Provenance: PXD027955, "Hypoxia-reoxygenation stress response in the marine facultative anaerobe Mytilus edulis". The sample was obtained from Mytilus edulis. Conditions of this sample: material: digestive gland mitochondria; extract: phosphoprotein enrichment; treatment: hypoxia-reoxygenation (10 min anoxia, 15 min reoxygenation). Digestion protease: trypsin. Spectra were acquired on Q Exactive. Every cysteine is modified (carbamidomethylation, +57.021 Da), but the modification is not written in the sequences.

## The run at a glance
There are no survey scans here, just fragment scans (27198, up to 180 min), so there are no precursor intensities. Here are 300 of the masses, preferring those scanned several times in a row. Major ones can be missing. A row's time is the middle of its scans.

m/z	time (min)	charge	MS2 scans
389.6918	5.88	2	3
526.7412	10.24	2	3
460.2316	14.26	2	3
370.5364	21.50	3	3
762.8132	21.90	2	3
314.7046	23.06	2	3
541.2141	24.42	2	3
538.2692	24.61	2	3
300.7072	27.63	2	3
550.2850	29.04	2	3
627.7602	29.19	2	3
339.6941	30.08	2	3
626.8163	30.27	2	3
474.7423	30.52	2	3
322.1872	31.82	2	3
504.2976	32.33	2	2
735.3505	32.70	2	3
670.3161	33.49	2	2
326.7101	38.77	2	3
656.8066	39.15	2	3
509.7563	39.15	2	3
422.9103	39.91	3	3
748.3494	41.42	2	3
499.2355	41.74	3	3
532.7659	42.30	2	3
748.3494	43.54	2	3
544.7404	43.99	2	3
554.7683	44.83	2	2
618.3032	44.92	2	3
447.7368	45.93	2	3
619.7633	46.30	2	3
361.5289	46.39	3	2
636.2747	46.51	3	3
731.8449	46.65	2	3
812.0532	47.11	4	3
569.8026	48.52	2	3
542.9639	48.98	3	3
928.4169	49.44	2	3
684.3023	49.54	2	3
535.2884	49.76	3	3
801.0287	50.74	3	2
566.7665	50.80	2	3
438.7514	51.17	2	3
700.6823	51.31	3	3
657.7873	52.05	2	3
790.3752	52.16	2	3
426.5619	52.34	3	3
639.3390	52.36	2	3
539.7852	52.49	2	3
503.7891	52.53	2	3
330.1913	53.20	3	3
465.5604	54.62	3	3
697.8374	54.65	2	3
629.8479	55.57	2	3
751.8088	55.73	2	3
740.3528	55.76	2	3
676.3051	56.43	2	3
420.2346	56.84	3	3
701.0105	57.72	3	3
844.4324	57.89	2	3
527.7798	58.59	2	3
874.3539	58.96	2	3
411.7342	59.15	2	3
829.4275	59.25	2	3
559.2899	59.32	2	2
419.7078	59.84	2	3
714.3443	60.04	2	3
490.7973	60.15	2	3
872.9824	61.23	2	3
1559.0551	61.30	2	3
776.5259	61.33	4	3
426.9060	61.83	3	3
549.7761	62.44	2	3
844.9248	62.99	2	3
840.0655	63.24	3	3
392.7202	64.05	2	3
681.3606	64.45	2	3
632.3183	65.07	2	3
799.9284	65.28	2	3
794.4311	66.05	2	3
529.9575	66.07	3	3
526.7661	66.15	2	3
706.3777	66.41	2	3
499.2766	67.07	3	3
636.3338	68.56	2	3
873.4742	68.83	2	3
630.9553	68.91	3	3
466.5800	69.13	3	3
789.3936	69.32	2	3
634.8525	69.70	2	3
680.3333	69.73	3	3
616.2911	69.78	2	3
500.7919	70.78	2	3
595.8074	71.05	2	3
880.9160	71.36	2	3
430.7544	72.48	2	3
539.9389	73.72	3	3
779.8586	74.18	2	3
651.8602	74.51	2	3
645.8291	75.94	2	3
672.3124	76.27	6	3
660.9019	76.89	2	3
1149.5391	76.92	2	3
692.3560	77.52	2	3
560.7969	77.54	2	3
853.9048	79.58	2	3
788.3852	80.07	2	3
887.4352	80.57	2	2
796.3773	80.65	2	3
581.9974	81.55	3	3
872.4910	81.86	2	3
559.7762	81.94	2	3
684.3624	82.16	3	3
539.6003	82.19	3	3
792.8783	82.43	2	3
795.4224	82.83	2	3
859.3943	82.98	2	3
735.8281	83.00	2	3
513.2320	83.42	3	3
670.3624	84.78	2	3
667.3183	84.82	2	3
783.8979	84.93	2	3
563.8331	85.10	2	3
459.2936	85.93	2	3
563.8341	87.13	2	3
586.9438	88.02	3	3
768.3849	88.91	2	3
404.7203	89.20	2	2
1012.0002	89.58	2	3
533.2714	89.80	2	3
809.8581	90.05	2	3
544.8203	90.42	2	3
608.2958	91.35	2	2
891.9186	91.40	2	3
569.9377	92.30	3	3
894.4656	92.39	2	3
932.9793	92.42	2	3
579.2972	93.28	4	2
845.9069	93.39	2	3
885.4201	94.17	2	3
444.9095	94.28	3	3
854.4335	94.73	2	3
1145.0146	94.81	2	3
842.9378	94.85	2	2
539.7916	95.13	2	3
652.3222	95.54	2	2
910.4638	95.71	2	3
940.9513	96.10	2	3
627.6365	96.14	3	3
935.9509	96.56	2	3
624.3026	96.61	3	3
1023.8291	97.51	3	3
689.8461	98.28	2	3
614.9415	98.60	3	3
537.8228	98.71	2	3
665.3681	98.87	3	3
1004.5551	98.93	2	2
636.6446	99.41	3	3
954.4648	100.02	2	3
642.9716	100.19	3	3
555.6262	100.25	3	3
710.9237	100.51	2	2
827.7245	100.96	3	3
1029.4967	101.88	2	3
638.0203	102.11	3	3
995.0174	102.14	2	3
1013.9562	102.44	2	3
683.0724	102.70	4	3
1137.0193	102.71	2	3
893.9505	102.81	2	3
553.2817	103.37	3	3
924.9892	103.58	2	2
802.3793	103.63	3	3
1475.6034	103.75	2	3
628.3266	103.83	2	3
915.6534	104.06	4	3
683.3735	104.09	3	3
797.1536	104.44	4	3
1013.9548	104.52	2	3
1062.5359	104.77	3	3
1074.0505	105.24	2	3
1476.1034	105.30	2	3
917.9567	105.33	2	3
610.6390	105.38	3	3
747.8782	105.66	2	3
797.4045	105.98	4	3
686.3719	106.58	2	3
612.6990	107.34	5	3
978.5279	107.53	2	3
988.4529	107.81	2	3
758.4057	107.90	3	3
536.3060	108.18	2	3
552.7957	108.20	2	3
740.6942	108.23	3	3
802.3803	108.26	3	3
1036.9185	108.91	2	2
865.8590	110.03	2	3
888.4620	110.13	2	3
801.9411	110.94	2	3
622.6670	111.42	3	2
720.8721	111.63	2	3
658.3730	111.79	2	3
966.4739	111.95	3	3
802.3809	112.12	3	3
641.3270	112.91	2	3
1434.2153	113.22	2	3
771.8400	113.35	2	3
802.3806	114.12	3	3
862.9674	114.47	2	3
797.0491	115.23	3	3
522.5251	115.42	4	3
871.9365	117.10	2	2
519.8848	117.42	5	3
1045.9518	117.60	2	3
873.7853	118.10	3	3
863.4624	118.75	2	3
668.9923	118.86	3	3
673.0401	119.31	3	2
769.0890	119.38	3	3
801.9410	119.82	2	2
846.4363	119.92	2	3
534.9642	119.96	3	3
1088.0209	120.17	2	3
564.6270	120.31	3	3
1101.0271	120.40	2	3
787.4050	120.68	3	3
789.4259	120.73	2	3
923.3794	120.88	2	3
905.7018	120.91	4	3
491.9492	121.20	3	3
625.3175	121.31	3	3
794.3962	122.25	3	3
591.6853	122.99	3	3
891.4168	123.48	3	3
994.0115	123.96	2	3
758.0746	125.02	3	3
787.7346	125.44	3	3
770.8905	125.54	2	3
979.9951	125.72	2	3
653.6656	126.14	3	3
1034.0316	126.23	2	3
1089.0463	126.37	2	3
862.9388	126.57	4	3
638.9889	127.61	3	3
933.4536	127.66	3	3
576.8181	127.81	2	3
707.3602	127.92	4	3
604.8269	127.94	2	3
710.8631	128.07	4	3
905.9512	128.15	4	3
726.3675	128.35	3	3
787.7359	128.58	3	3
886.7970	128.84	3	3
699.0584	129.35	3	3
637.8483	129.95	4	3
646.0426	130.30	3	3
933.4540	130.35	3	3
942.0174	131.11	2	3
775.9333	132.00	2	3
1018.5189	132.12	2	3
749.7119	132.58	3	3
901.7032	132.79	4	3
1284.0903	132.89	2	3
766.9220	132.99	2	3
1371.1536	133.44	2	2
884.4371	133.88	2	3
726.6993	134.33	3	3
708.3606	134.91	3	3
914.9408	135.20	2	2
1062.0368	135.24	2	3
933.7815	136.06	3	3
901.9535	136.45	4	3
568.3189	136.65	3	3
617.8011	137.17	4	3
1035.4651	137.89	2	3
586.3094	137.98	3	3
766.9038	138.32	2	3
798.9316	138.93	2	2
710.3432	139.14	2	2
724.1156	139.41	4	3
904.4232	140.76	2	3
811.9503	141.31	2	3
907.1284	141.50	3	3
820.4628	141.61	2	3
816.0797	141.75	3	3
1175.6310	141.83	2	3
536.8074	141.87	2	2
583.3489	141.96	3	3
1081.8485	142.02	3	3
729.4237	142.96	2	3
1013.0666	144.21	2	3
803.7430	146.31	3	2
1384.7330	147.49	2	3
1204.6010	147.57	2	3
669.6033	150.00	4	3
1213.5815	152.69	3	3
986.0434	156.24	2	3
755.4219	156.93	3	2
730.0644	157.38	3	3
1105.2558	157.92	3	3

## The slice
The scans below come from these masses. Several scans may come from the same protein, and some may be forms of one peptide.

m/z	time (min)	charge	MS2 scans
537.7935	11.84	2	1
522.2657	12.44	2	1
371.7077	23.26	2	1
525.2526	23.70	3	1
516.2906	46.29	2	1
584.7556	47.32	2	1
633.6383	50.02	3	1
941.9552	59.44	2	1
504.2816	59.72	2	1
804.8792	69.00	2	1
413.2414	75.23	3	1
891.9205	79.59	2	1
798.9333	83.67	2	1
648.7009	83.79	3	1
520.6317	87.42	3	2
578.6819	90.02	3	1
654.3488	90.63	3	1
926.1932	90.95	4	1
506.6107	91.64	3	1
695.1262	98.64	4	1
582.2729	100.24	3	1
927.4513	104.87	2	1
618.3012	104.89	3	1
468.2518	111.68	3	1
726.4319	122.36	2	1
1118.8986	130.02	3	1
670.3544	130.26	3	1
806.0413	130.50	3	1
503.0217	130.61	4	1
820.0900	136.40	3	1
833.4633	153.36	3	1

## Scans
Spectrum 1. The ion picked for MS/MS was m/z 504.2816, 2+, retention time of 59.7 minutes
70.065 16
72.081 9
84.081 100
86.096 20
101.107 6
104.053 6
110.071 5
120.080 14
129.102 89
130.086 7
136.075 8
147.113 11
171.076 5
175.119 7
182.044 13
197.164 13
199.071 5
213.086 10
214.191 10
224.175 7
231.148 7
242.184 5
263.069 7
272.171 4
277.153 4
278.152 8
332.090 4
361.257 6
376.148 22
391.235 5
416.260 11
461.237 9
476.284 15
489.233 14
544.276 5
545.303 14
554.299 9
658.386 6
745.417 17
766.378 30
Likeliest peptide: KLPDYLMK
Conf.: confident
From: Mitochondria-eating protein (MEDL_28628, A0A8S3S2N4)
Peak labels: imm P at 70.065; imm K-17 at 84.081; imm L/I at 86.096; a_1 at 101.107; imm M at 104.053; y_1-18 at 129.102; y_1-17 at 130.086; imm Y at 136.075; y_1 at 147.113; a_2 at 214.191; b_2-18 at 224.175; b_2 at 242.184; y_2 at 278.152; internal-PDY at 376.148; y_3 at 391.235; internal-LPDY at 489.233; y_4 at 554.299; y_6 at 766.378

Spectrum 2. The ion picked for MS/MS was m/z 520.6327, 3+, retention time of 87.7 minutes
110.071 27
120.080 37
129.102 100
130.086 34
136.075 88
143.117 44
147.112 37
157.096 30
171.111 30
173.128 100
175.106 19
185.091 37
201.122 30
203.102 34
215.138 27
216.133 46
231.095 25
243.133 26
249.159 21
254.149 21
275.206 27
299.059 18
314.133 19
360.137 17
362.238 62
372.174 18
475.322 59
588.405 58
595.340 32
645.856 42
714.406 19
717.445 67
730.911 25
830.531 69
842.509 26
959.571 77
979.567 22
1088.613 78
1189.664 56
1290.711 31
Likeliest peptide: VGLTTEELELLSKK
Conf.: confident
From: Pseudouridine-5'-phosphate glycosidase 2,Pseudouridine-5'-phosphate glycosidase,Pseudouridine-metabolizing bifunctional protein C1861.05,Pseudouridine-5'-phosphate glycosidase 1 (MEDL_6935, A0A8S3Q8V1)
Peak labels: a_2 at 129.102; y_1-17 at 130.086; internal-GL-28 at 143.117; y_1 at 147.112; b_2 at 157.096; internal-GL at 171.111; internal-LS-28 at 173.128; internal-TT-28 at 175.106; internal-TT-18 at 185.091; internal-LS at 201.122; internal-TT at 203.102; internal-LT at 215.138; internal-SK at 216.133; internal-TE at 231.095; internal-EL at 243.133; y_2 at 275.206; internal-TEE at 360.137; y_3 at 362.238; internal-EEL at 372.174; y_4 at 475.322; y_5 at 588.405; y_10^2+ at 595.340; y_11^2+ at 645.856; y_6 at 717.445; y_13^2+ at 730.911; y_7 at 830.531; y_8 at 959.571; y_9 at 1088.613; y_10 at 1189.664; y_11 at 1290.711

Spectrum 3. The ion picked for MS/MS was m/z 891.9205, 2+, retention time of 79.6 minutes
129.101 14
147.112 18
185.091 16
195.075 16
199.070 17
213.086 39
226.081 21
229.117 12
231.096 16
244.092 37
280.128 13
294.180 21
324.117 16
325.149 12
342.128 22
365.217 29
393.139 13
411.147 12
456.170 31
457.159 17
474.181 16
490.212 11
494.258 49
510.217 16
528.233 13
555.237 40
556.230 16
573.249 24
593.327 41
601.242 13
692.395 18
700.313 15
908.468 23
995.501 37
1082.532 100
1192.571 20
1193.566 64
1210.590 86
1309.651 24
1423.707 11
Likeliest peptide: ETENVQSSSEVVEAFK
Conf.: confident
From: SPTA (MEDL_68699, A0A8S3VPR9)
Peak labels: y_1-18 at 129.101; y_1 at 147.112; b_2-18 at 213.086; internal-EN-18 at 226.081; internal-EV at 229.117; b_2 at 231.096; internal-EN at 244.092; y_2 at 294.180; b_3-18 at 342.128; y_3 at 365.217; b_4-18 at 456.170; b_4-17 at 457.159; b_4 at 474.181; y_4 at 494.258; b_5-18 at 555.237; b_5 at 573.249; y_5 at 593.327; y_6 at 692.395; y_8 at 908.468; y_9 at 995.501; y_10 at 1082.532; y_11-18 at 1192.571; y_11-17 at 1193.566; y_11 at 1210.590; y_12 at 1309.651; y_13 at 1423.707

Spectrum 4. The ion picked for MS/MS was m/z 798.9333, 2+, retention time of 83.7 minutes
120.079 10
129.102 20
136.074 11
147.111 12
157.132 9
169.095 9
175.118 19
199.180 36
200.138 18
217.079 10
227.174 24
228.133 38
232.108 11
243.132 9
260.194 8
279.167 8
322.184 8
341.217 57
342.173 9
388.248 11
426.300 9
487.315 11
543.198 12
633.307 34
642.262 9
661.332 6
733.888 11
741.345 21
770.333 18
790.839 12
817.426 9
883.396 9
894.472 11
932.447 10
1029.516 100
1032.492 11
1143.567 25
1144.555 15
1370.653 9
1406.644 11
Likeliest peptide: LINLNPDNSEVQIK
Conf.: confident
From: DDRGK domain-containing protein 1 (MEDL_63397, A0A8S3VA47)
Peak labels: y_1-18 at 129.102; y_1 at 147.111; a_2 at 199.180; internal-IN-28 at 200.138; internal-SE at 217.079; b_2 at 227.174; internal-IN at 228.133; y_2 at 260.194; b_3 at 341.217; internal-NLN at 342.173; y_3 at 388.248; y_4 at 487.315; internal-PDNSE at 543.198; y_13-17^2+ at 733.888; y_7 at 817.426; b_8 at 894.472; y_8 at 932.447; y_9 at 1029.516; y_10 at 1143.567

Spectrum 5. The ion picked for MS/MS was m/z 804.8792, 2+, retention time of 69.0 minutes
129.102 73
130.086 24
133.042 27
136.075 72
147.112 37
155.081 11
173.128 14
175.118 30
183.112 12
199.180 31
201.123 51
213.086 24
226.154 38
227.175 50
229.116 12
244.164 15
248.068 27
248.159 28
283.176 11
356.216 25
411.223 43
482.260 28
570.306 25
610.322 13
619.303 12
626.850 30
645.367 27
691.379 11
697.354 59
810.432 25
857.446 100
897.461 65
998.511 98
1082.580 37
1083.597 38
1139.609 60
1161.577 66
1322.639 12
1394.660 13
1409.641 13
Likeliest peptide: LSSCYTSLSQAYTK
Conf.: confident
From: DOCK9_10_11 (MEDL_69289, A0A8S3VSX7)
Peak labels: y_1-18 at 129.102; y_1-17 at 130.086; imm C(cam) at 133.042; imm Y at 136.075; y_1 at 147.112; a_2 at 173.128; b_2-18 at 183.112; b_2 at 201.123; internal-SC at 248.068; y_2 at 248.159; y_3 at 411.223; y_4 at 482.260; y_5 at 610.322; y_6 at 697.354; y_7 at 810.432; y_8 at 897.461; y_9 at 998.511; y_10 at 1161.577

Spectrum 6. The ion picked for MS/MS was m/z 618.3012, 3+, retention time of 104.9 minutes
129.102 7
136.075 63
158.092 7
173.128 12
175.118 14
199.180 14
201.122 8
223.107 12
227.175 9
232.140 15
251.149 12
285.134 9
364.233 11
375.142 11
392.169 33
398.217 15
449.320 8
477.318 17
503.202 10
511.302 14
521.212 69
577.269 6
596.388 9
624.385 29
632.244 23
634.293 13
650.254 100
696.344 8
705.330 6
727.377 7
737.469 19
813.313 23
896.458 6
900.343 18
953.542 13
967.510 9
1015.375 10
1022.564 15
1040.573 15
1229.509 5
Likeliest peptide: ILLHFLTDSYEECGR
Conf.: confident
From: Mitochondria-eating protein (MEDL_28628, A0A8S3S2N4)
Peak labels: imm Y at 136.075; y_1-17 at 158.092; y_1 at 175.118; a_2 at 199.180; b_2 at 227.175; y_2 at 232.140; internal-LH at 251.149; internal-HF at 285.134; internal-LLH at 364.233; y_3-17 at 375.142; y_3 at 392.169; internal-LHF at 398.217; a_4 at 449.320; b_4 at 477.318; y_4-18 at 503.202; internal-LLHF at 511.302; y_4 at 521.212; a_5 at 596.388; b_5 at 624.385; y_5-18 at 632.244; y_5 at 650.254; b_6 at 737.469; y_6 at 813.313; y_7 at 900.343; b_8 at 953.542; y_8 at 1015.375; b_9-18 at 1022.564; b_9 at 1040.573; y_10 at 1229.509

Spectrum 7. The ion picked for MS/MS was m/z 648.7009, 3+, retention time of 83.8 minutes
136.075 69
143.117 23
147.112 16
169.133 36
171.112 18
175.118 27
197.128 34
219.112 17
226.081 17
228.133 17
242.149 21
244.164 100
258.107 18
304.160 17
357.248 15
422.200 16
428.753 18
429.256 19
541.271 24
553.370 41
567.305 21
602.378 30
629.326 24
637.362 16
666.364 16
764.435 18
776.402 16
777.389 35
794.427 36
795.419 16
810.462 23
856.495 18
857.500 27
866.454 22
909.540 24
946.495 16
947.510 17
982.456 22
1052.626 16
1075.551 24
Likeliest peptide: IQNQGPVGLQVQEPVIPK
Conf.: confident
From: Uncharacterized protein (MEDL_8037, A0A8S3Q7S3)
Peak labels: y_1 at 147.112; b_2 at 242.149; y_2 at 244.164; y_3 at 357.248; b_5 at 541.271; y_5 at 553.370; b_8-18 at 776.402; b_8-17 at 777.389; y_7 at 810.462; y_8 at 909.540

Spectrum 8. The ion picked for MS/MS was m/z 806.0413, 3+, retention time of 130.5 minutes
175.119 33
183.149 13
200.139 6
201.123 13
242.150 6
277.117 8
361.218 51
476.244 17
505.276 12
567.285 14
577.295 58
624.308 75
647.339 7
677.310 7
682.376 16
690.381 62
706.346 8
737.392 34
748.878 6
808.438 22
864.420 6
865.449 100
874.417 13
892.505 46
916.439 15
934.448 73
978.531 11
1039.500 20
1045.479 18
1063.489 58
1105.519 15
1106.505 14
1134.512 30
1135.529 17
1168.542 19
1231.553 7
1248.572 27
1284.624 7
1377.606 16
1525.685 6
Likeliest peptide: KASAFNSWFENAEEDLTDSVR
Conf.: confident
From: SPTA (MEDL_68699, A0A8S3VPR9)
Peak labels: y_1 at 175.119; b_2 at 200.139; internal-FE at 277.117; y_3 at 361.218; y_4 at 476.244; b_5 at 505.276; y_5 at 577.295; b_12^2+ at 677.310; y_6 at 690.381; b_7 at 706.346; b_8-18 at 874.417; y_8-18 at 916.439; y_8 at 934.448; b_9 at 1039.500; y_9-18 at 1045.479; y_9 at 1063.489; y_10 at 1134.512; b_10 at 1168.542; y_11-17 at 1231.553; y_11 at 1248.572; y_12 at 1377.606

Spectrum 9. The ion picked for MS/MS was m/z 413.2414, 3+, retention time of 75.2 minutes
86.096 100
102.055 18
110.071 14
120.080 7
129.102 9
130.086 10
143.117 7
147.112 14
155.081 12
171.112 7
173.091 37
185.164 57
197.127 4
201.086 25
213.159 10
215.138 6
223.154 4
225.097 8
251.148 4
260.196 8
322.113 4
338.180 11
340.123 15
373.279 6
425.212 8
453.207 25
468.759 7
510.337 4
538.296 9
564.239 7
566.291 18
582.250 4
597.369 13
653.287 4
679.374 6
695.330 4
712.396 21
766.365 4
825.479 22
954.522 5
Likeliest peptide: LVAELDSHILK
Conf.: confident
From: Mitochondria-eating protein (MEDL_28628, A0A8S3S2N4)
Peak labels: imm L/I at 86.096; imm E at 102.055; imm H at 110.071; y_1-18 at 129.102; y_1-17 at 130.086; internal-VA-28 at 143.117; y_1 at 147.112; internal-VA at 171.112; internal-AE-28 at 173.091; a_2 at 185.164; internal-AE at 201.086; b_2 at 213.159; internal-HI-28 at 223.154; internal-SH at 225.097; internal-HI at 251.148; y_2 at 260.196; internal-DSH-18 at 322.113; internal-SHI at 338.180; internal-DSH at 340.123; y_3 at 373.279; internal-LDSH at 453.207; y_8-18^2+ at 468.759; y_4 at 510.337; y_5 at 597.369; y_6 at 712.396; y_7 at 825.479; y_8 at 954.522

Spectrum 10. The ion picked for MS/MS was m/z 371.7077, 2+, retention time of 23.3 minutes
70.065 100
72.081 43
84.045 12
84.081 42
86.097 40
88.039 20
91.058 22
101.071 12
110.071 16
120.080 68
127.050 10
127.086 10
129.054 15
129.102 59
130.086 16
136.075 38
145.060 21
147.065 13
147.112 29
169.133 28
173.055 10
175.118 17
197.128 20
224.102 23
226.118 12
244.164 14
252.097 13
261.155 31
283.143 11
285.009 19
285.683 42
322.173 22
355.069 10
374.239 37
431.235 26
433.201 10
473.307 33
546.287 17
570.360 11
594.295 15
Likeliest peptide: DGPVLNK
Conf.: confident
From: Mitochondria-eating protein (MEDL_28628, A0A8S3S2N4)
Peak labels: imm P at 70.065; imm V at 72.081; imm K-17 at 84.081; imm L/I at 86.097; a_1 at 88.039; y_1-18 at 129.102; y_1-17 at 130.086; a_2 at 145.060; y_1 at 147.112; internal-PV-28 at 169.133; b_2 at 173.055; internal-PV at 197.128; b_3-18 at 252.097; y_2 at 261.155; y_5^2+ at 285.683; y_3 at 374.239; y_4 at 473.307; y_5 at 570.360

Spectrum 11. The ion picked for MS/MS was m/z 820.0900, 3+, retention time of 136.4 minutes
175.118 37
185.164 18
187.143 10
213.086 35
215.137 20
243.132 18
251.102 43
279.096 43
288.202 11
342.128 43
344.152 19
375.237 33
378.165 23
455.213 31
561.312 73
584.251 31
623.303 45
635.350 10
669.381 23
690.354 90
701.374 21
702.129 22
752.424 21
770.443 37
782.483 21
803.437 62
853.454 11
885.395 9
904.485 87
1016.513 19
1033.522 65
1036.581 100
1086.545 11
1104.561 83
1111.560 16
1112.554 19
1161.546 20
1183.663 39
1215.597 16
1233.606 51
Likeliest peptide: LVSQQLTPDELEAETLEWSIR with an M+1 precursor
Conf.: confident
From: PPM1E (MEDL_40668, A0A8S3T1Q7)
Peak labels: y_1 at 175.118; a_2 at 185.164; internal-LT-28 at 187.143; internal-PD at 213.086; internal-LT at 215.137; internal-EL at 243.132; y_2 at 288.202; internal-PDE at 342.128; internal-SQQ at 344.152; y_3 at 375.237; internal-PDEL at 455.213; y_4 at 561.312; internal-PDELE at 584.251; y_5 at 690.354; b_7-18 at 752.424; b_7 at 770.443; y_6 at 803.437; y_7 at 904.485; y_8 at 1033.522; y_9-18 at 1086.545; y_9 at 1104.561; b_10 at 1111.560; b_10 13C at 1112.554; y_10-18 at 1215.597; y_10 at 1233.606

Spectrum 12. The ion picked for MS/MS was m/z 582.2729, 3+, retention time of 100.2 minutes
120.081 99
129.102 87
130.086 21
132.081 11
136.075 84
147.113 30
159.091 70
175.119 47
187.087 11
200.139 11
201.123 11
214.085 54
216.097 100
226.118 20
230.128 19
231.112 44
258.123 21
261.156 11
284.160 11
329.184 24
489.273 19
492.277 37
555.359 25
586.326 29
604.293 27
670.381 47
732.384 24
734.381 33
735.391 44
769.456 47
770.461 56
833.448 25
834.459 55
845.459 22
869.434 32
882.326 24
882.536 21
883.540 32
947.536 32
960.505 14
Likeliest peptide: QFWYCDLKDDLNK
Conf.: confident
From: Transporter (MEDL_40197, A0A8S3SZQ8)
Peak labels: imm F at 120.081; y_1-18 at 129.102; y_1-17 at 130.086; imm Y at 136.075; y_1 at 147.113; imm W at 159.091; b_2-18 at 258.123; y_2 at 261.156; y_4 at 489.273; y_5 at 604.293; y_6 at 732.384; y_7 at 845.459; b_6-18 at 882.326; y_8 at 960.505

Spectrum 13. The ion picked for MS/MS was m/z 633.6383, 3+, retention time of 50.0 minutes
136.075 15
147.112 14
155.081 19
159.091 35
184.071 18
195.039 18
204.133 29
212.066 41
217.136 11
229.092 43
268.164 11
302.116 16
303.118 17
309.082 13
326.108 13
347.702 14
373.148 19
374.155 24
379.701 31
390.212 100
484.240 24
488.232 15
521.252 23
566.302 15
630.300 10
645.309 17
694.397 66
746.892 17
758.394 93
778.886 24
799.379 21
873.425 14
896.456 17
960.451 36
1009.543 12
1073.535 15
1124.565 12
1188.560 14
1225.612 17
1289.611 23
Likeliest peptide: NNNPGITDLSDPNRPM(+15.99)K
Conf.: confident
From: Mitochondria-eating protein (MEDL_28628, A0A8S3S2N4)
Peak labels: y_1 at 147.112; b_2-17 at 212.066; b_2 at 229.092; internal-PGI at 268.164; b_3-17 at 326.108; y_6-64^2+ at 347.702; y_6^2+ at 379.701; internal-PGITD at 484.240; y_11^2+ at 645.309; y_6-64 at 694.397; y_14-64^2+ at 746.892; y_6 at 758.394; y_14^2+ at 778.886; y_7 at 873.425; y_8-64 at 896.456; y_8 at 960.451; y_9-64 at 1009.543; y_9 at 1073.535; y_10-64 at 1124.565; y_10 at 1188.560; y_11-64 at 1225.612; y_11 at 1289.611

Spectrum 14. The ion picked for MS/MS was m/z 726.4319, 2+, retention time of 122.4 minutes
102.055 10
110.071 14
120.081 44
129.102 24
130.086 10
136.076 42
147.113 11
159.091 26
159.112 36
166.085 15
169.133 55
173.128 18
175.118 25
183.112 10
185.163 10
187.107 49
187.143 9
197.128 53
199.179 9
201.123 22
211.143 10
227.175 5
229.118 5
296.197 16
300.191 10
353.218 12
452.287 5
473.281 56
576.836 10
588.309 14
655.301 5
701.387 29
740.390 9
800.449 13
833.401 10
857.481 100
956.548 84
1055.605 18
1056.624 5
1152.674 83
Likeliest peptide: SVLPVVGVIDGLQR
Conf.: confident
From: Ubiquinone biosynthesis monooxygenase COQ6, mitochondrial (MEDL_843, A0A8S3PNP3)
Peak labels: a_2 at 159.112; internal-PV-28 at 169.133; y_1 at 175.118; b_2 at 187.107; internal-PV at 197.128; internal-ID-28 at 201.123; internal-LP at 211.143; internal-ID at 229.118; internal-PVV at 296.197; b_3 at 300.191; internal-PVVG at 353.218; internal-PVVGV at 452.287; y_4 at 473.281; y_11^2+ at 576.836; y_5 at 588.309; y_6 at 701.387; y_8 at 857.481; y_9 at 956.548; y_11 at 1152.674

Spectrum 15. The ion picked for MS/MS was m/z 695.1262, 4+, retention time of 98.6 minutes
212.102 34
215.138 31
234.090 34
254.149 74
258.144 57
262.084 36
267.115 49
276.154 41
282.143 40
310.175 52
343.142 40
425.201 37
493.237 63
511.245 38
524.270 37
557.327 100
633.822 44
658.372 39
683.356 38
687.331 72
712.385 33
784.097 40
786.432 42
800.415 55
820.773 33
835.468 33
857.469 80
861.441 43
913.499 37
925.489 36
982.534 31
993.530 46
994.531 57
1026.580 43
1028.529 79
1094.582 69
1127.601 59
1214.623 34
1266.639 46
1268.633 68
Likeliest peptide: EGIQTITALKDQLVASNHAQTPAIEK with an M+1 precursor
Conf.: probable
From: SPTA (MEDL_68699, A0A8S3VPR9)
Peak labels: y_2-18 at 258.144; y_2 at 276.154; b_3-18 at 282.143; b_5-18 at 511.245; y_5 at 557.327; y_12^2+ at 633.822; y_6 at 658.372; y_13^2+ at 683.356; y_20^3+ at 712.385; y_7 at 786.432; y_8 at 857.469; y_16^2+ at 861.441; y_17^2+ at 925.489; y_9 at 994.531; y_12 at 1266.639

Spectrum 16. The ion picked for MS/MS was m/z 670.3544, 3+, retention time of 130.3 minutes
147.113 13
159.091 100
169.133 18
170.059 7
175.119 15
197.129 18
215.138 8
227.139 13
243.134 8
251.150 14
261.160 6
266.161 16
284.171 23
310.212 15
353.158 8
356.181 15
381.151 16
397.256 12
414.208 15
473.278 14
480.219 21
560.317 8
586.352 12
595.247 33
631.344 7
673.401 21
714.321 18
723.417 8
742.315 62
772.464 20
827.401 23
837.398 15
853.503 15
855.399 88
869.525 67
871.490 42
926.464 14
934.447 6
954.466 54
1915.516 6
Likeliest peptide: AGDHVDFIVWPVLYLHK
Conf.: probable
From: Mitochondria-eating protein (MEDL_28628, A0A8S3S2N4)
Peak labels: y_1 at 147.113; imm W at 159.091; internal-PV-28 at 169.133; internal-PV at 197.129; internal-LH at 251.150; internal-FI at 261.160; y_2-18 at 266.161; y_2 at 284.171; internal-PVL at 310.212; a_4 at 353.158; b_4 at 381.151; y_3 at 397.256; internal-PVLY at 473.278; b_5 at 480.219; y_4 at 560.317; b_6 at 595.247; y_5 at 673.401; a_7 at 714.321; internal-PVLYLH at 723.417; b_7 at 742.315; y_6 at 772.464; a_8 at 827.401; b_8 at 855.399; y_7 at 869.525; b_9 at 954.466

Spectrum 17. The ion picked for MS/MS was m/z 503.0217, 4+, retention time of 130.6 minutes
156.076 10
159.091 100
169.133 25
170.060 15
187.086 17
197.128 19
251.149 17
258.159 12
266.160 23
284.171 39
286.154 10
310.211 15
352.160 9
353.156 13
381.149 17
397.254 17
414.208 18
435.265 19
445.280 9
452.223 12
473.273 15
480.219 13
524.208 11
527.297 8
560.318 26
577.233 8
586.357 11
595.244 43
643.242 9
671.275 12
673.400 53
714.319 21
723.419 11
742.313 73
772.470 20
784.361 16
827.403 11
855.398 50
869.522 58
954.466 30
The same neutral mass as scan 16, in a different charge state and at about the same time. Shared peaks include scan 16's b_8, b_9, y_2, y_3, y_4, y_5, y_6 and y_7.
Likeliest peptide: AGDHVDFIVWPVLYLHK
Conf.: confident
From: Mitochondria-eating protein (MEDL_28628, A0A8S3S2N4)
Peak labels: imm W at 159.091; internal-PV-28 at 169.133; internal-PV at 197.128; internal-LH at 251.149; y_6^3+ at 258.159; y_2-18 at 266.160; y_2 at 284.171; internal-VW at 286.154; internal-PVL at 310.211; internal-DHV at 352.160; a_4 at 353.156; b_4 at 381.149; y_3 at 397.254; y_7^2+ at 435.265; a_5 at 452.223; internal-PVLY at 473.273; b_5 at 480.219; internal-LYLH at 527.297; y_4 at 560.318; b_6-18 at 577.233; internal-PVLYL at 586.357; b_6 at 595.244; y_5 at 673.400; a_7 at 714.319; internal-PVLYLH at 723.419; b_7 at 742.313; y_6 at 772.470; a_8 at 827.403; b_8 at 855.398; y_7 at 869.522; b_9 at 954.466

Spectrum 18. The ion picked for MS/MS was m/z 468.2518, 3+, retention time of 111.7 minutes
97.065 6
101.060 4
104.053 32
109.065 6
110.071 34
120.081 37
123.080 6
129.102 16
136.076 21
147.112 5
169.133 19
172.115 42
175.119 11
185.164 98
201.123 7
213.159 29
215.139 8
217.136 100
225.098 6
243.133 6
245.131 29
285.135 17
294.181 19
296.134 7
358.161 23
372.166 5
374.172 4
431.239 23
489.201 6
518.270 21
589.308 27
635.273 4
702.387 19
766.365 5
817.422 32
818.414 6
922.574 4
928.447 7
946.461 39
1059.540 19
Likeliest peptide: VIMLEDLASHFK
Conf.: confident
From: DDRGK domain-containing protein 1 (MEDL_63397, A0A8S3VA47)
Peak labels: imm M at 104.053; imm H at 110.071; imm F at 120.081; y_1-18 at 129.102; y_1 at 147.112; a_2 at 185.164; b_2 at 213.159; internal-LE-28 at 215.139; internal-IM-28 at 217.136; internal-SH at 225.098; internal-LE at 243.133; internal-IM at 245.131; internal-HF at 285.135; y_2 at 294.181; internal-ASH at 296.134; internal-LED at 358.161; internal-SHF at 372.166; internal-MLE at 374.172; y_3 at 431.239; internal-MLED at 489.201; y_4 at 518.270; y_5 at 589.308; y_6 at 702.387; y_7 at 817.422; y_8-18 at 928.447; y_8 at 946.461; y_9 at 1059.540

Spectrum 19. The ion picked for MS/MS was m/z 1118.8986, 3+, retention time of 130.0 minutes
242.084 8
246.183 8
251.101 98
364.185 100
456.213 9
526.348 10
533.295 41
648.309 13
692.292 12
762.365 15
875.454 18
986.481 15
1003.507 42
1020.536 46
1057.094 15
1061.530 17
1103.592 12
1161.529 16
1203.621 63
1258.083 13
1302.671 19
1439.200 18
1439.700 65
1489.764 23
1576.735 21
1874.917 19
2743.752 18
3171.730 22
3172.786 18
Likeliest peptide: SYIIPGITPGHDGLDQNSWVTVQLNDGSEIK with an M+1 precursor
Conf.: likely
Other contenders: SYIIPGITPGHDGLDQN(+0.98)SWVTVQLNDGSEIK, unlikely
From: Ubiquinone biosynthesis monooxygenase COQ6, mitochondrial (MEDL_843, A0A8S3PNP3)
Peak labels, taking the likeliest candidate: b_2 at 251.101; b_3 at 364.185; y_5 at 533.295; y_6 at 648.309; y_7 at 762.365; y_8 at 875.454; y_9-17 at 986.481; y_9 at 1003.507; y_11 at 1203.621; y_12 at 1302.671; y_27^2+ at 1439.200; b_27^2+ at 1439.700

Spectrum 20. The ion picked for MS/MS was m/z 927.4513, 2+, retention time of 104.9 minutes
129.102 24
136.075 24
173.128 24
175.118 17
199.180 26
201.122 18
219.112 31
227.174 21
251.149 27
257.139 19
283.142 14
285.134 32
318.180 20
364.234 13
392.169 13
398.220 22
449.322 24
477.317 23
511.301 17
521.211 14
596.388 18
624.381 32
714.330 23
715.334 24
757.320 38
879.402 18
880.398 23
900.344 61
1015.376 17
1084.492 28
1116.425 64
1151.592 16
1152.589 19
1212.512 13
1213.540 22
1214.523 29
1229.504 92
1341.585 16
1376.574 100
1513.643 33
Likeliest peptide: ILLHFLTDSYEECGR with an M+1 precursor
Conf.: confident
From: Mitochondria-eating protein (MEDL_28628, A0A8S3S2N4)
Peak labels: imm Y at 136.075; y_1 at 175.118; a_2 at 199.180; b_2 at 227.174; internal-LH at 251.149; internal-HF-28 at 257.139; internal-HF at 285.134; internal-LLH at 364.234; y_3 at 392.169; internal-LHF at 398.220; a_4 at 449.322; b_4 at 477.317; internal-LLHF at 511.301; y_4 at 521.211; a_5 at 596.388; b_5 at 624.381; y_12^2+ at 757.320; y_7 at 900.344; y_8 at 1015.376; y_9 at 1116.425; y_10 at 1229.504; y_11 at 1376.574; y_12 at 1513.643

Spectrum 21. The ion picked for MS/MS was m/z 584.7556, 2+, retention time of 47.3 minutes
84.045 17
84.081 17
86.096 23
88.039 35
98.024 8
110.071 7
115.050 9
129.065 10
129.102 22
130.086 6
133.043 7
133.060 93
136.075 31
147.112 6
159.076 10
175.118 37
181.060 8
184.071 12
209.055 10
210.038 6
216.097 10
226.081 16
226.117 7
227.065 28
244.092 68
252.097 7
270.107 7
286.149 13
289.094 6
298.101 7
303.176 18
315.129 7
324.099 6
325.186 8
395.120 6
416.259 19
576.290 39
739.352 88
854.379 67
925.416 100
Likeliest peptide: DQADYCIQR
Conf.: confident
From: SPTA (MEDL_68699, A0A8S3VPR9)
Peak labels: imm Q-17 at 84.045; imm L/I at 86.096; a_1 at 88.039; imm C(cam) at 133.043; imm Y at 136.075; y_1 at 175.118; a_2 at 216.097; b_2-18 at 226.081; b_2-17 at 227.065; b_2 at 244.092; y_2-17 at 286.149; b_3-17 at 298.101; y_2 at 303.176; b_3 at 315.129; internal-YC at 324.099; y_3 at 416.259; y_4 at 576.290; y_5 at 739.352; y_6 at 854.379; y_7 at 925.416

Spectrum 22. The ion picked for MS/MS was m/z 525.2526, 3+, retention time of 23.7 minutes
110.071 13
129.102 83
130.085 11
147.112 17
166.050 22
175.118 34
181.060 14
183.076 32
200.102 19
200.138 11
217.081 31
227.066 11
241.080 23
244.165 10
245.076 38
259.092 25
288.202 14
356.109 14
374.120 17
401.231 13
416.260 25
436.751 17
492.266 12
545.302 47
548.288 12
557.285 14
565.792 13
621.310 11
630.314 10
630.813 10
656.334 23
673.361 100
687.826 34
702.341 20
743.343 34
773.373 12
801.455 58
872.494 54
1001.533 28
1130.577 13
Likeliest peptide: AQDEEEAKQEQLR
Conf.: confident
From: DDRGK domain-containing protein 1 (MEDL_63397, A0A8S3VA47)
Peak labels: y_1 at 175.118; b_2-17 at 183.076; b_2 at 200.102; internal-AK at 200.138; internal-DE-28 at 217.081; internal-DE-18 at 227.066; internal-EE-18 at 241.080; internal-DE at 245.076; internal-EE at 259.092; y_2 at 288.202; internal-DEE-18 at 356.109; internal-DEE at 374.120; y_6^2+ at 401.231; y_3 at 416.260; y_7^2+ at 436.751; y_8-18^2+ at 492.266; y_4 at 545.302; y_9^2+ at 565.792; y_10-18^2+ at 621.310; y_10^2+ at 630.314; y_10^2+ 13C at 630.813; y_5-17 at 656.334; y_5 at 673.361; y_11^2+ at 687.826; y_12-17^2+ at 743.343; y_6 at 801.455; y_7 at 872.494; y_8 at 1001.533; y_9 at 1130.577

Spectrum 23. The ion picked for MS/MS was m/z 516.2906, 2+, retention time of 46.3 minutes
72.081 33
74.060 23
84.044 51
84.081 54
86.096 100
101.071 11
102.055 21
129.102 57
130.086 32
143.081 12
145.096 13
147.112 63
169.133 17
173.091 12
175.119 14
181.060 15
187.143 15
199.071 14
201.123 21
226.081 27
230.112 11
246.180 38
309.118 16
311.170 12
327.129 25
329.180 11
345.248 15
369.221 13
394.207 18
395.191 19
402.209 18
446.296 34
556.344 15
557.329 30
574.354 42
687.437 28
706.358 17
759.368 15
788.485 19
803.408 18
Likeliest peptide: ENTLQTVVK
Conf.: confident
From: Mitochondria-eating protein (MEDL_28628, A0A8S3S2N4)
Peak labels: imm V at 72.081; imm T at 74.060; imm E-18 at 84.044; imm K-17 at 84.081; imm L/I at 86.096; imm Q at 101.071; a_1 at 102.055; y_1-18 at 129.102; y_1-17 at 130.086; y_1 at 147.112; internal-TV at 201.123; b_2-18 at 226.081; internal-QT at 230.112; y_2 at 246.180; internal-NTL-18 at 311.170; b_3-18 at 327.129; internal-NTL at 329.180; y_3 at 345.248; y_4 at 446.296; y_5-18 at 556.344; y_5-17 at 557.329; y_5 at 574.354; y_6 at 687.437; y_7 at 788.485

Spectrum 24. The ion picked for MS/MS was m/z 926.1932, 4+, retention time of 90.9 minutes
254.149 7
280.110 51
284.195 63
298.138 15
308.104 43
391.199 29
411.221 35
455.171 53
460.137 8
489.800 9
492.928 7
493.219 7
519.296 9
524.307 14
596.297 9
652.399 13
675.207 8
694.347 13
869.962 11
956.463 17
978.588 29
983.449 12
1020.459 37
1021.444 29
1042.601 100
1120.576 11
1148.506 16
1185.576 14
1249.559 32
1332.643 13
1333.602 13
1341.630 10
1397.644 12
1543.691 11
Likeliest peptide: AVIISTCEEDTNESGDNKPQDQN(+0.98)IPAELLKPM(+15.99)K
Conf.: unlikely
Other contenders: AVIISTCEEDTNESGDNKPQ(+0.98)DQNIPAELLKPM(+15.99)K, unlikely; AVIISTCEEDTNESGDNKPQDQ(+0.98)NIPAELLKPM(+15.99)K, unlikely; AVIISTCEEDTNESGDN(+0.98)KPQDQNIPAELLKPM(+15.99)K, unlikely
From: Mitochondria-eating protein (MEDL_28628, A0A8S3S2N4), if the peptide is right
Peak labels, taking the likeliest candidate: b_3 at 284.195; internal-PAE at 298.138; y_3 at 391.199; y_4 at 519.296; internal-PAELL at 524.307; y_15^2+ at 869.962; y_9 at 1042.601; y_20^2+ at 1120.576; b_12 at 1333.602; y_24-17^2+ at 1341.630

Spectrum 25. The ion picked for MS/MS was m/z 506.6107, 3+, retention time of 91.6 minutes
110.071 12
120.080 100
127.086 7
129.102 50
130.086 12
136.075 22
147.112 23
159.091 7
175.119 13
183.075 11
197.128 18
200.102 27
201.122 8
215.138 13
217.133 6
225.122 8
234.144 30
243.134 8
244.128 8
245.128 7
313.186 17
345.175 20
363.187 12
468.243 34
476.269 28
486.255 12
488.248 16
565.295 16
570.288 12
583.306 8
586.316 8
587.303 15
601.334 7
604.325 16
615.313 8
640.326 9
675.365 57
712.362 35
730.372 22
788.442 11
Likeliest peptide: EIKDPFIAQLESK
Conf.: confident
From: NME8 (MEDL_10408, A0A8S3QGN5)
Peak labels: imm F at 120.080; y_1-18 at 129.102; y_1-17 at 130.086; y_1 at 147.112; internal-AQ at 200.102; a_2 at 215.138; internal-PF-28 at 217.133; b_2-18 at 225.122; y_2 at 234.144; b_2 at 243.134; internal-KD at 244.128; internal-PF at 245.128; internal-IAQ at 313.186; y_3-18 at 345.175; y_3 at 363.187; b_4-18 at 468.243; y_4 at 476.269; b_4 at 486.255; internal-KDPF at 488.248; b_5-18 at 565.295; b_5 at 583.306; y_5-18 at 586.316; y_5-17 at 587.303; y_5 at 604.325; y_6 at 675.365; b_6-18 at 712.362; b_6 at 730.372; y_7 at 788.442

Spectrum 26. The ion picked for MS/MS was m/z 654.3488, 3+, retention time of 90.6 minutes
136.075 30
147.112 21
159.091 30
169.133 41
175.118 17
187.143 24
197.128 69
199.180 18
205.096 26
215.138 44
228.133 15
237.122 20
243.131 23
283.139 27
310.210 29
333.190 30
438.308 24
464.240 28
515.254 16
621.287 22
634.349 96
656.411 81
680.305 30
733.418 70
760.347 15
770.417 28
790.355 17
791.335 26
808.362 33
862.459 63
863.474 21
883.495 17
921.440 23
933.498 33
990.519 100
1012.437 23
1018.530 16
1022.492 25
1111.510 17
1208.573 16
Likeliest peptide: FAKPVLPGQTLQTDMWK with an M+1 precursor
Conf.: probable
Other contenders: FAKPVLPGQ(+0.98)TLQTDMWK, unlikely
From: Peroxisomal multifunctional enzyme type 2 (MEDL_66779, A0A8S3VDI8)
Peak labels, taking the likeliest candidate: y_1 at 147.112; imm W at 159.091; internal-PGQ at 283.139; internal-PVL at 310.210; y_2 at 333.190; internal-KPVL at 438.308; b_6 at 656.411; y_5 at 680.305; y_6-18 at 790.355; y_6-17 at 791.335; y_6 at 808.362; y_15-18^2+ at 862.459; y_7 at 921.440; y_8 at 1022.492

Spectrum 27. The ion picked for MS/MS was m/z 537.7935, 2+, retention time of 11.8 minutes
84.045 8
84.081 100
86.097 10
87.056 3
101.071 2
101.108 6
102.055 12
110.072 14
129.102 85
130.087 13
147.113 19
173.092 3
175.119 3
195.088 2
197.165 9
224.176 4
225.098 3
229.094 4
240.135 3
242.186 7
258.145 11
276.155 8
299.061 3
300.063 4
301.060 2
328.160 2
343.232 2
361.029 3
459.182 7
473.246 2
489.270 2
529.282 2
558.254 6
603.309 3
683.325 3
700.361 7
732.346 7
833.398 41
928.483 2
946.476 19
Likeliest peptide: KLTENNVEK
Conf.: confident
From: Mitochondria-eating protein (MEDL_28628, A0A8S3S2N4)
Peak labels: imm E-18 at 84.045; imm K-17 at 84.081; imm L/I at 86.097; imm N at 87.056; a_1 at 101.108; imm E at 102.055; y_1-18 at 129.102; y_1-17 at 130.087; y_1 at 147.113; b_2-18 at 224.176; b_2 at 242.186; y_2-18 at 258.145; y_2 at 276.155; internal-NNV at 328.160; b_3 at 343.232; internal-TENN at 459.182; y_4 at 489.270; p-17^2+ at 529.282; y_5 at 603.309; b_6 at 700.361; y_6 at 732.346; y_7 at 833.398; b_8 at 928.483; y_8 at 946.476

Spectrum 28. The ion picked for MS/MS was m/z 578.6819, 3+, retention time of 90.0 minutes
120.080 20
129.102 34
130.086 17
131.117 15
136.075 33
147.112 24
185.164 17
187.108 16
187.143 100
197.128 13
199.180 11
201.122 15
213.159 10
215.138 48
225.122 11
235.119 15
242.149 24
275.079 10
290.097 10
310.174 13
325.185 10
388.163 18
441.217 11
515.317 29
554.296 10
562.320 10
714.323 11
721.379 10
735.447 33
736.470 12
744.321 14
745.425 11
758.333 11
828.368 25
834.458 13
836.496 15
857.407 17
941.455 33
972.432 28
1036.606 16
Likeliest peptide: IQTLLQTVTPHIIQK with an M+1 precursor
Conf.: probable
From: DOCK9_10_11 (MEDL_69289, A0A8S3VSX7)
Peak labels: y_1-18 at 129.102; y_1-17 at 130.086; y_1 at 147.112; b_2-17 at 225.122; b_2 at 242.149; b_3-18 at 325.185; y_6 at 735.447; y_7 at 836.496; y_9 at 1036.606

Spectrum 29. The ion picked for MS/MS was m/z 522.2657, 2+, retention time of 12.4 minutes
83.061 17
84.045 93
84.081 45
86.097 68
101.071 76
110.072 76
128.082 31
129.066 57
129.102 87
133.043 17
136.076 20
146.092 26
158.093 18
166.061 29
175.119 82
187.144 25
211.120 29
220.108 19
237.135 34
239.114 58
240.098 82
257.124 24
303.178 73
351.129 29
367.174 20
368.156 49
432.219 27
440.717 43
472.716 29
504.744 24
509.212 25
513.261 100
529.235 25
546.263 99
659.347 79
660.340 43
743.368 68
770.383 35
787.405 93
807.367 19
Likeliest peptide: QQQLNEQR
Conf.: confident
From: NME8 (MEDL_10408, A0A8S3QGN5)
Peak labels: imm E-18 at 84.045; imm L/I at 86.097; a_1 at 101.071; y_1-17 at 158.093; y_1 at 175.119; b_2-18 at 239.114; b_2-17 at 240.098; b_2 at 257.124; y_2 at 303.178; b_3-18 at 367.174; b_3-17 at 368.156; y_3 at 432.219; p-18^2+ at 513.261; y_4-17 at 529.235; y_4 at 546.263; y_5 at 659.347; y_6-17 at 770.383; y_6 at 787.405

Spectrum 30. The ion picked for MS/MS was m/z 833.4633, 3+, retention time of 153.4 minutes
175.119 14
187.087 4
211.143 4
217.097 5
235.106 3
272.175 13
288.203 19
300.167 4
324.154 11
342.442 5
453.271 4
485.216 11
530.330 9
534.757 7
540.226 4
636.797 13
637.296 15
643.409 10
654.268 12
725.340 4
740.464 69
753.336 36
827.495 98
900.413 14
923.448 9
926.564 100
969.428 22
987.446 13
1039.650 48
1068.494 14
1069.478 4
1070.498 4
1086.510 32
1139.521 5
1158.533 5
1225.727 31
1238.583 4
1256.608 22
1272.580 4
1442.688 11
Likeliest peptide: unknown

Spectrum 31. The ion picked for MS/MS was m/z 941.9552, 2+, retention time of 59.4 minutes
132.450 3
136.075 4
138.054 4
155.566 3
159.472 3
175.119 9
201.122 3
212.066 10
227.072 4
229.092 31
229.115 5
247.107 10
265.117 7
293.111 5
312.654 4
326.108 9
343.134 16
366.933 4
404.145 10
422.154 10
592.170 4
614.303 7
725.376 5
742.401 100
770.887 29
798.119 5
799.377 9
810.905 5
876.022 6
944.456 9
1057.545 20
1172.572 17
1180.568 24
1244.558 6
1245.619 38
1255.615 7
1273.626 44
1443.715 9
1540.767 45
Against scan 13, the neutral mass is about 16.00 Da lighter. The peaks in common include that scan's b_2. Shifted by that mass: scan 13's y_6 to 742.401, y_8 to 944.456, y_9 to 1057.545, y_10 to 1172.572, y_11 to 1273.626.
Likeliest peptide: NNNPGITDLSDPNRPMK
Conf.: confident
From: Mitochondria-eating protein (MEDL_28628, A0A8S3S2N4)
Peak labels: internal-LS at 201.122; b_2-17 at 212.066; b_2 at 229.092; internal-DL at 229.115; b_3-17 at 326.108; b_3 at 343.134; y_6-17 at 725.376; y_6 at 742.401; y_14^2+ at 770.887; y_8 at 944.456; y_9 at 1057.545; y_10 at 1172.572; y_11-18 at 1255.615; y_11 at 1273.626; y_13 at 1443.715; y_14 at 1540.767

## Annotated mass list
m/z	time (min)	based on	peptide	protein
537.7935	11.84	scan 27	KLTENNVEK	Mitochondria-eating protein (A0A8S3S2N4)
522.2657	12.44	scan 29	QQQLNEQR	NME8 (A0A8S3QGN5)
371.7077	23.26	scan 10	DGPVLNK	Mitochondria-eating protein (A0A8S3S2N4)
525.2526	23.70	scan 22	AQDEEEAKQEQLR	DDRGK domain-containing protein 1 (A0A8S3VA47)
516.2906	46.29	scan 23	ENTLQTVVK	Mitochondria-eating protein (A0A8S3S2N4)
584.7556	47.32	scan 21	DQADYCIQR	SPTA (A0A8S3VPR9)
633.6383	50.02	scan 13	NNNPGITDLSDPNRPM(+15.99)K	Mitochondria-eating protein (A0A8S3S2N4)
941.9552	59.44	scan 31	NNNPGITDLSDPNRPMK	Mitochondria-eating protein (A0A8S3S2N4)
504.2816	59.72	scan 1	KLPDYLMK	Mitochondria-eating protein (A0A8S3S2N4)
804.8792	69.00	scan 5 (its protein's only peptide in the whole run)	LSSCYTSLSQAYTK	DOCK9_10_11 (A0A8S3VSX7) (rests on one peptide)
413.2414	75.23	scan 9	LVAELDSHILK	Mitochondria-eating protein (A0A8S3S2N4)
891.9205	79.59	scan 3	ETENVQSSSEVVEAFK	SPTA (A0A8S3VPR9)
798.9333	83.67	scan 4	LINLNPDNSEVQIK	DDRGK domain-containing protein 1 (A0A8S3VA47)
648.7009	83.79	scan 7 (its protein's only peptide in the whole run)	IQNQGPVGLQVQEPVIPK	Uncharacterized protein (A0A8S3Q7S3) (rests on one peptide)
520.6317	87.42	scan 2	VGLTTEELELLSKK	Pseudouridine-5'-phosphate glycosidase 2,Pseudouridine-5'-phosphate glycosidase,Pseudouridine-metabolizing bifunctional protein C1861.05,Pseudouridine-5'-phosphate glycosidase 1 (A0A8S3Q8V1)
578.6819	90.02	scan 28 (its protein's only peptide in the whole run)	IQTLLQTVTPHIIQK with an M+1 precursor	DOCK9_10_11 (A0A8S3VSX7) (rests on one peptide)
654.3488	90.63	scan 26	FAKPVLPGQTLQTDMWK with an M+1 precursor	Peroxisomal multifunctional enzyme type 2 (A0A8S3VDI8)
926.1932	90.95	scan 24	AVIISTCEEDTNESGDNKPQDQN(+0.98)IPAELLKPM(+15.99)K (only a guess)	Mitochondria-eating protein (A0A8S3S2N4), if the peptide is right
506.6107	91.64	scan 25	EIKDPFIAQLESK	NME8 (A0A8S3QGN5)
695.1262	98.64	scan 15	EGIQTITALKDQLVASNHAQTPAIEK with an M+1 precursor	SPTA (A0A8S3VPR9)
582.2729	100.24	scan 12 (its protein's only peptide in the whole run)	QFWYCDLKDDLNK	Transporter (A0A8S3SZQ8) (rests on one peptide)
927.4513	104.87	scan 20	ILLHFLTDSYEECGR with an M+1 precursor	Mitochondria-eating protein (A0A8S3S2N4)
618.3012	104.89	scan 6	ILLHFLTDSYEECGR	Mitochondria-eating protein (A0A8S3S2N4)
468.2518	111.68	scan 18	VIMLEDLASHFK	DDRGK domain-containing protein 1 (A0A8S3VA47)
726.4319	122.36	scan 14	SVLPVVGVIDGLQR	Ubiquinone biosynthesis monooxygenase COQ6, mitochondrial (A0A8S3PNP3)
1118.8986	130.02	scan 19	SYIIPGITPGHDGLDQNSWVTVQLNDGSEIK with an M+1 precursor (uncertain)	Ubiquinone biosynthesis monooxygenase COQ6, mitochondrial (A0A8S3PNP3)
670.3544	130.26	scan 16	AGDHVDFIVWPVLYLHK	Mitochondria-eating protein (A0A8S3S2N4)
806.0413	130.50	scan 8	KASAFNSWFENAEEDLTDSVR	SPTA (A0A8S3VPR9)
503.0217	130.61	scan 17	AGDHVDFIVWPVLYLHK	Mitochondria-eating protein (A0A8S3S2N4)
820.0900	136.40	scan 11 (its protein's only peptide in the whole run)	LVSQQLTPDELEAETLEWSIR with an M+1 precursor	PPM1E (A0A8S3T1Q7) (rests on one peptide)
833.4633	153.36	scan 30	unlabelled	-

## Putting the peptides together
- Scans 1, 6, 9, 10, 13, 16, 17, 20, 23, 27 and 31: 8 peptides of Mitochondria-eating protein (MEDL_28628, A0A8S3S2N4). These scans cover residues 189-197, 228-244, 277-302, 340-348, 352-359 and 415-438 of its 448 residues. Scan 24 may belong here too.
- Scans 3, 8, 15 and 21: 4 peptides of SPTA (MEDL_68699, A0A8S3VPR9). These scans cover residues 95-120, 163-183, 442-457 and 479-487 of its 515 residues.
- Scans 4, 18 and 22: 3 peptides of DDRGK domain-containing protein 1 (MEDL_63397, A0A8S3VA47). These scans cover residues 145-157, 208-219 and 281-294 of its 301 residues.
- Scans 5 and 28: 2 peptides of DOCK9_10_11 (MEDL_69289, A0A8S3VSX7). These scans cover residues 970-984 and 1716-1729 of its 2043 residues.
- Scans 14 and 19: 2 peptides of Ubiquinone biosynthesis monooxygenase COQ6, mitochondrial (MEDL_843, A0A8S3PNP3). These scans cover residues 176-206 and 426-439 of its 475 residues.
- Scans 25 and 29: 2 peptides of NME8 (MEDL_10408, A0A8S3QGN5). These scans cover residues 142-154 and 591-598 of its 792 residues.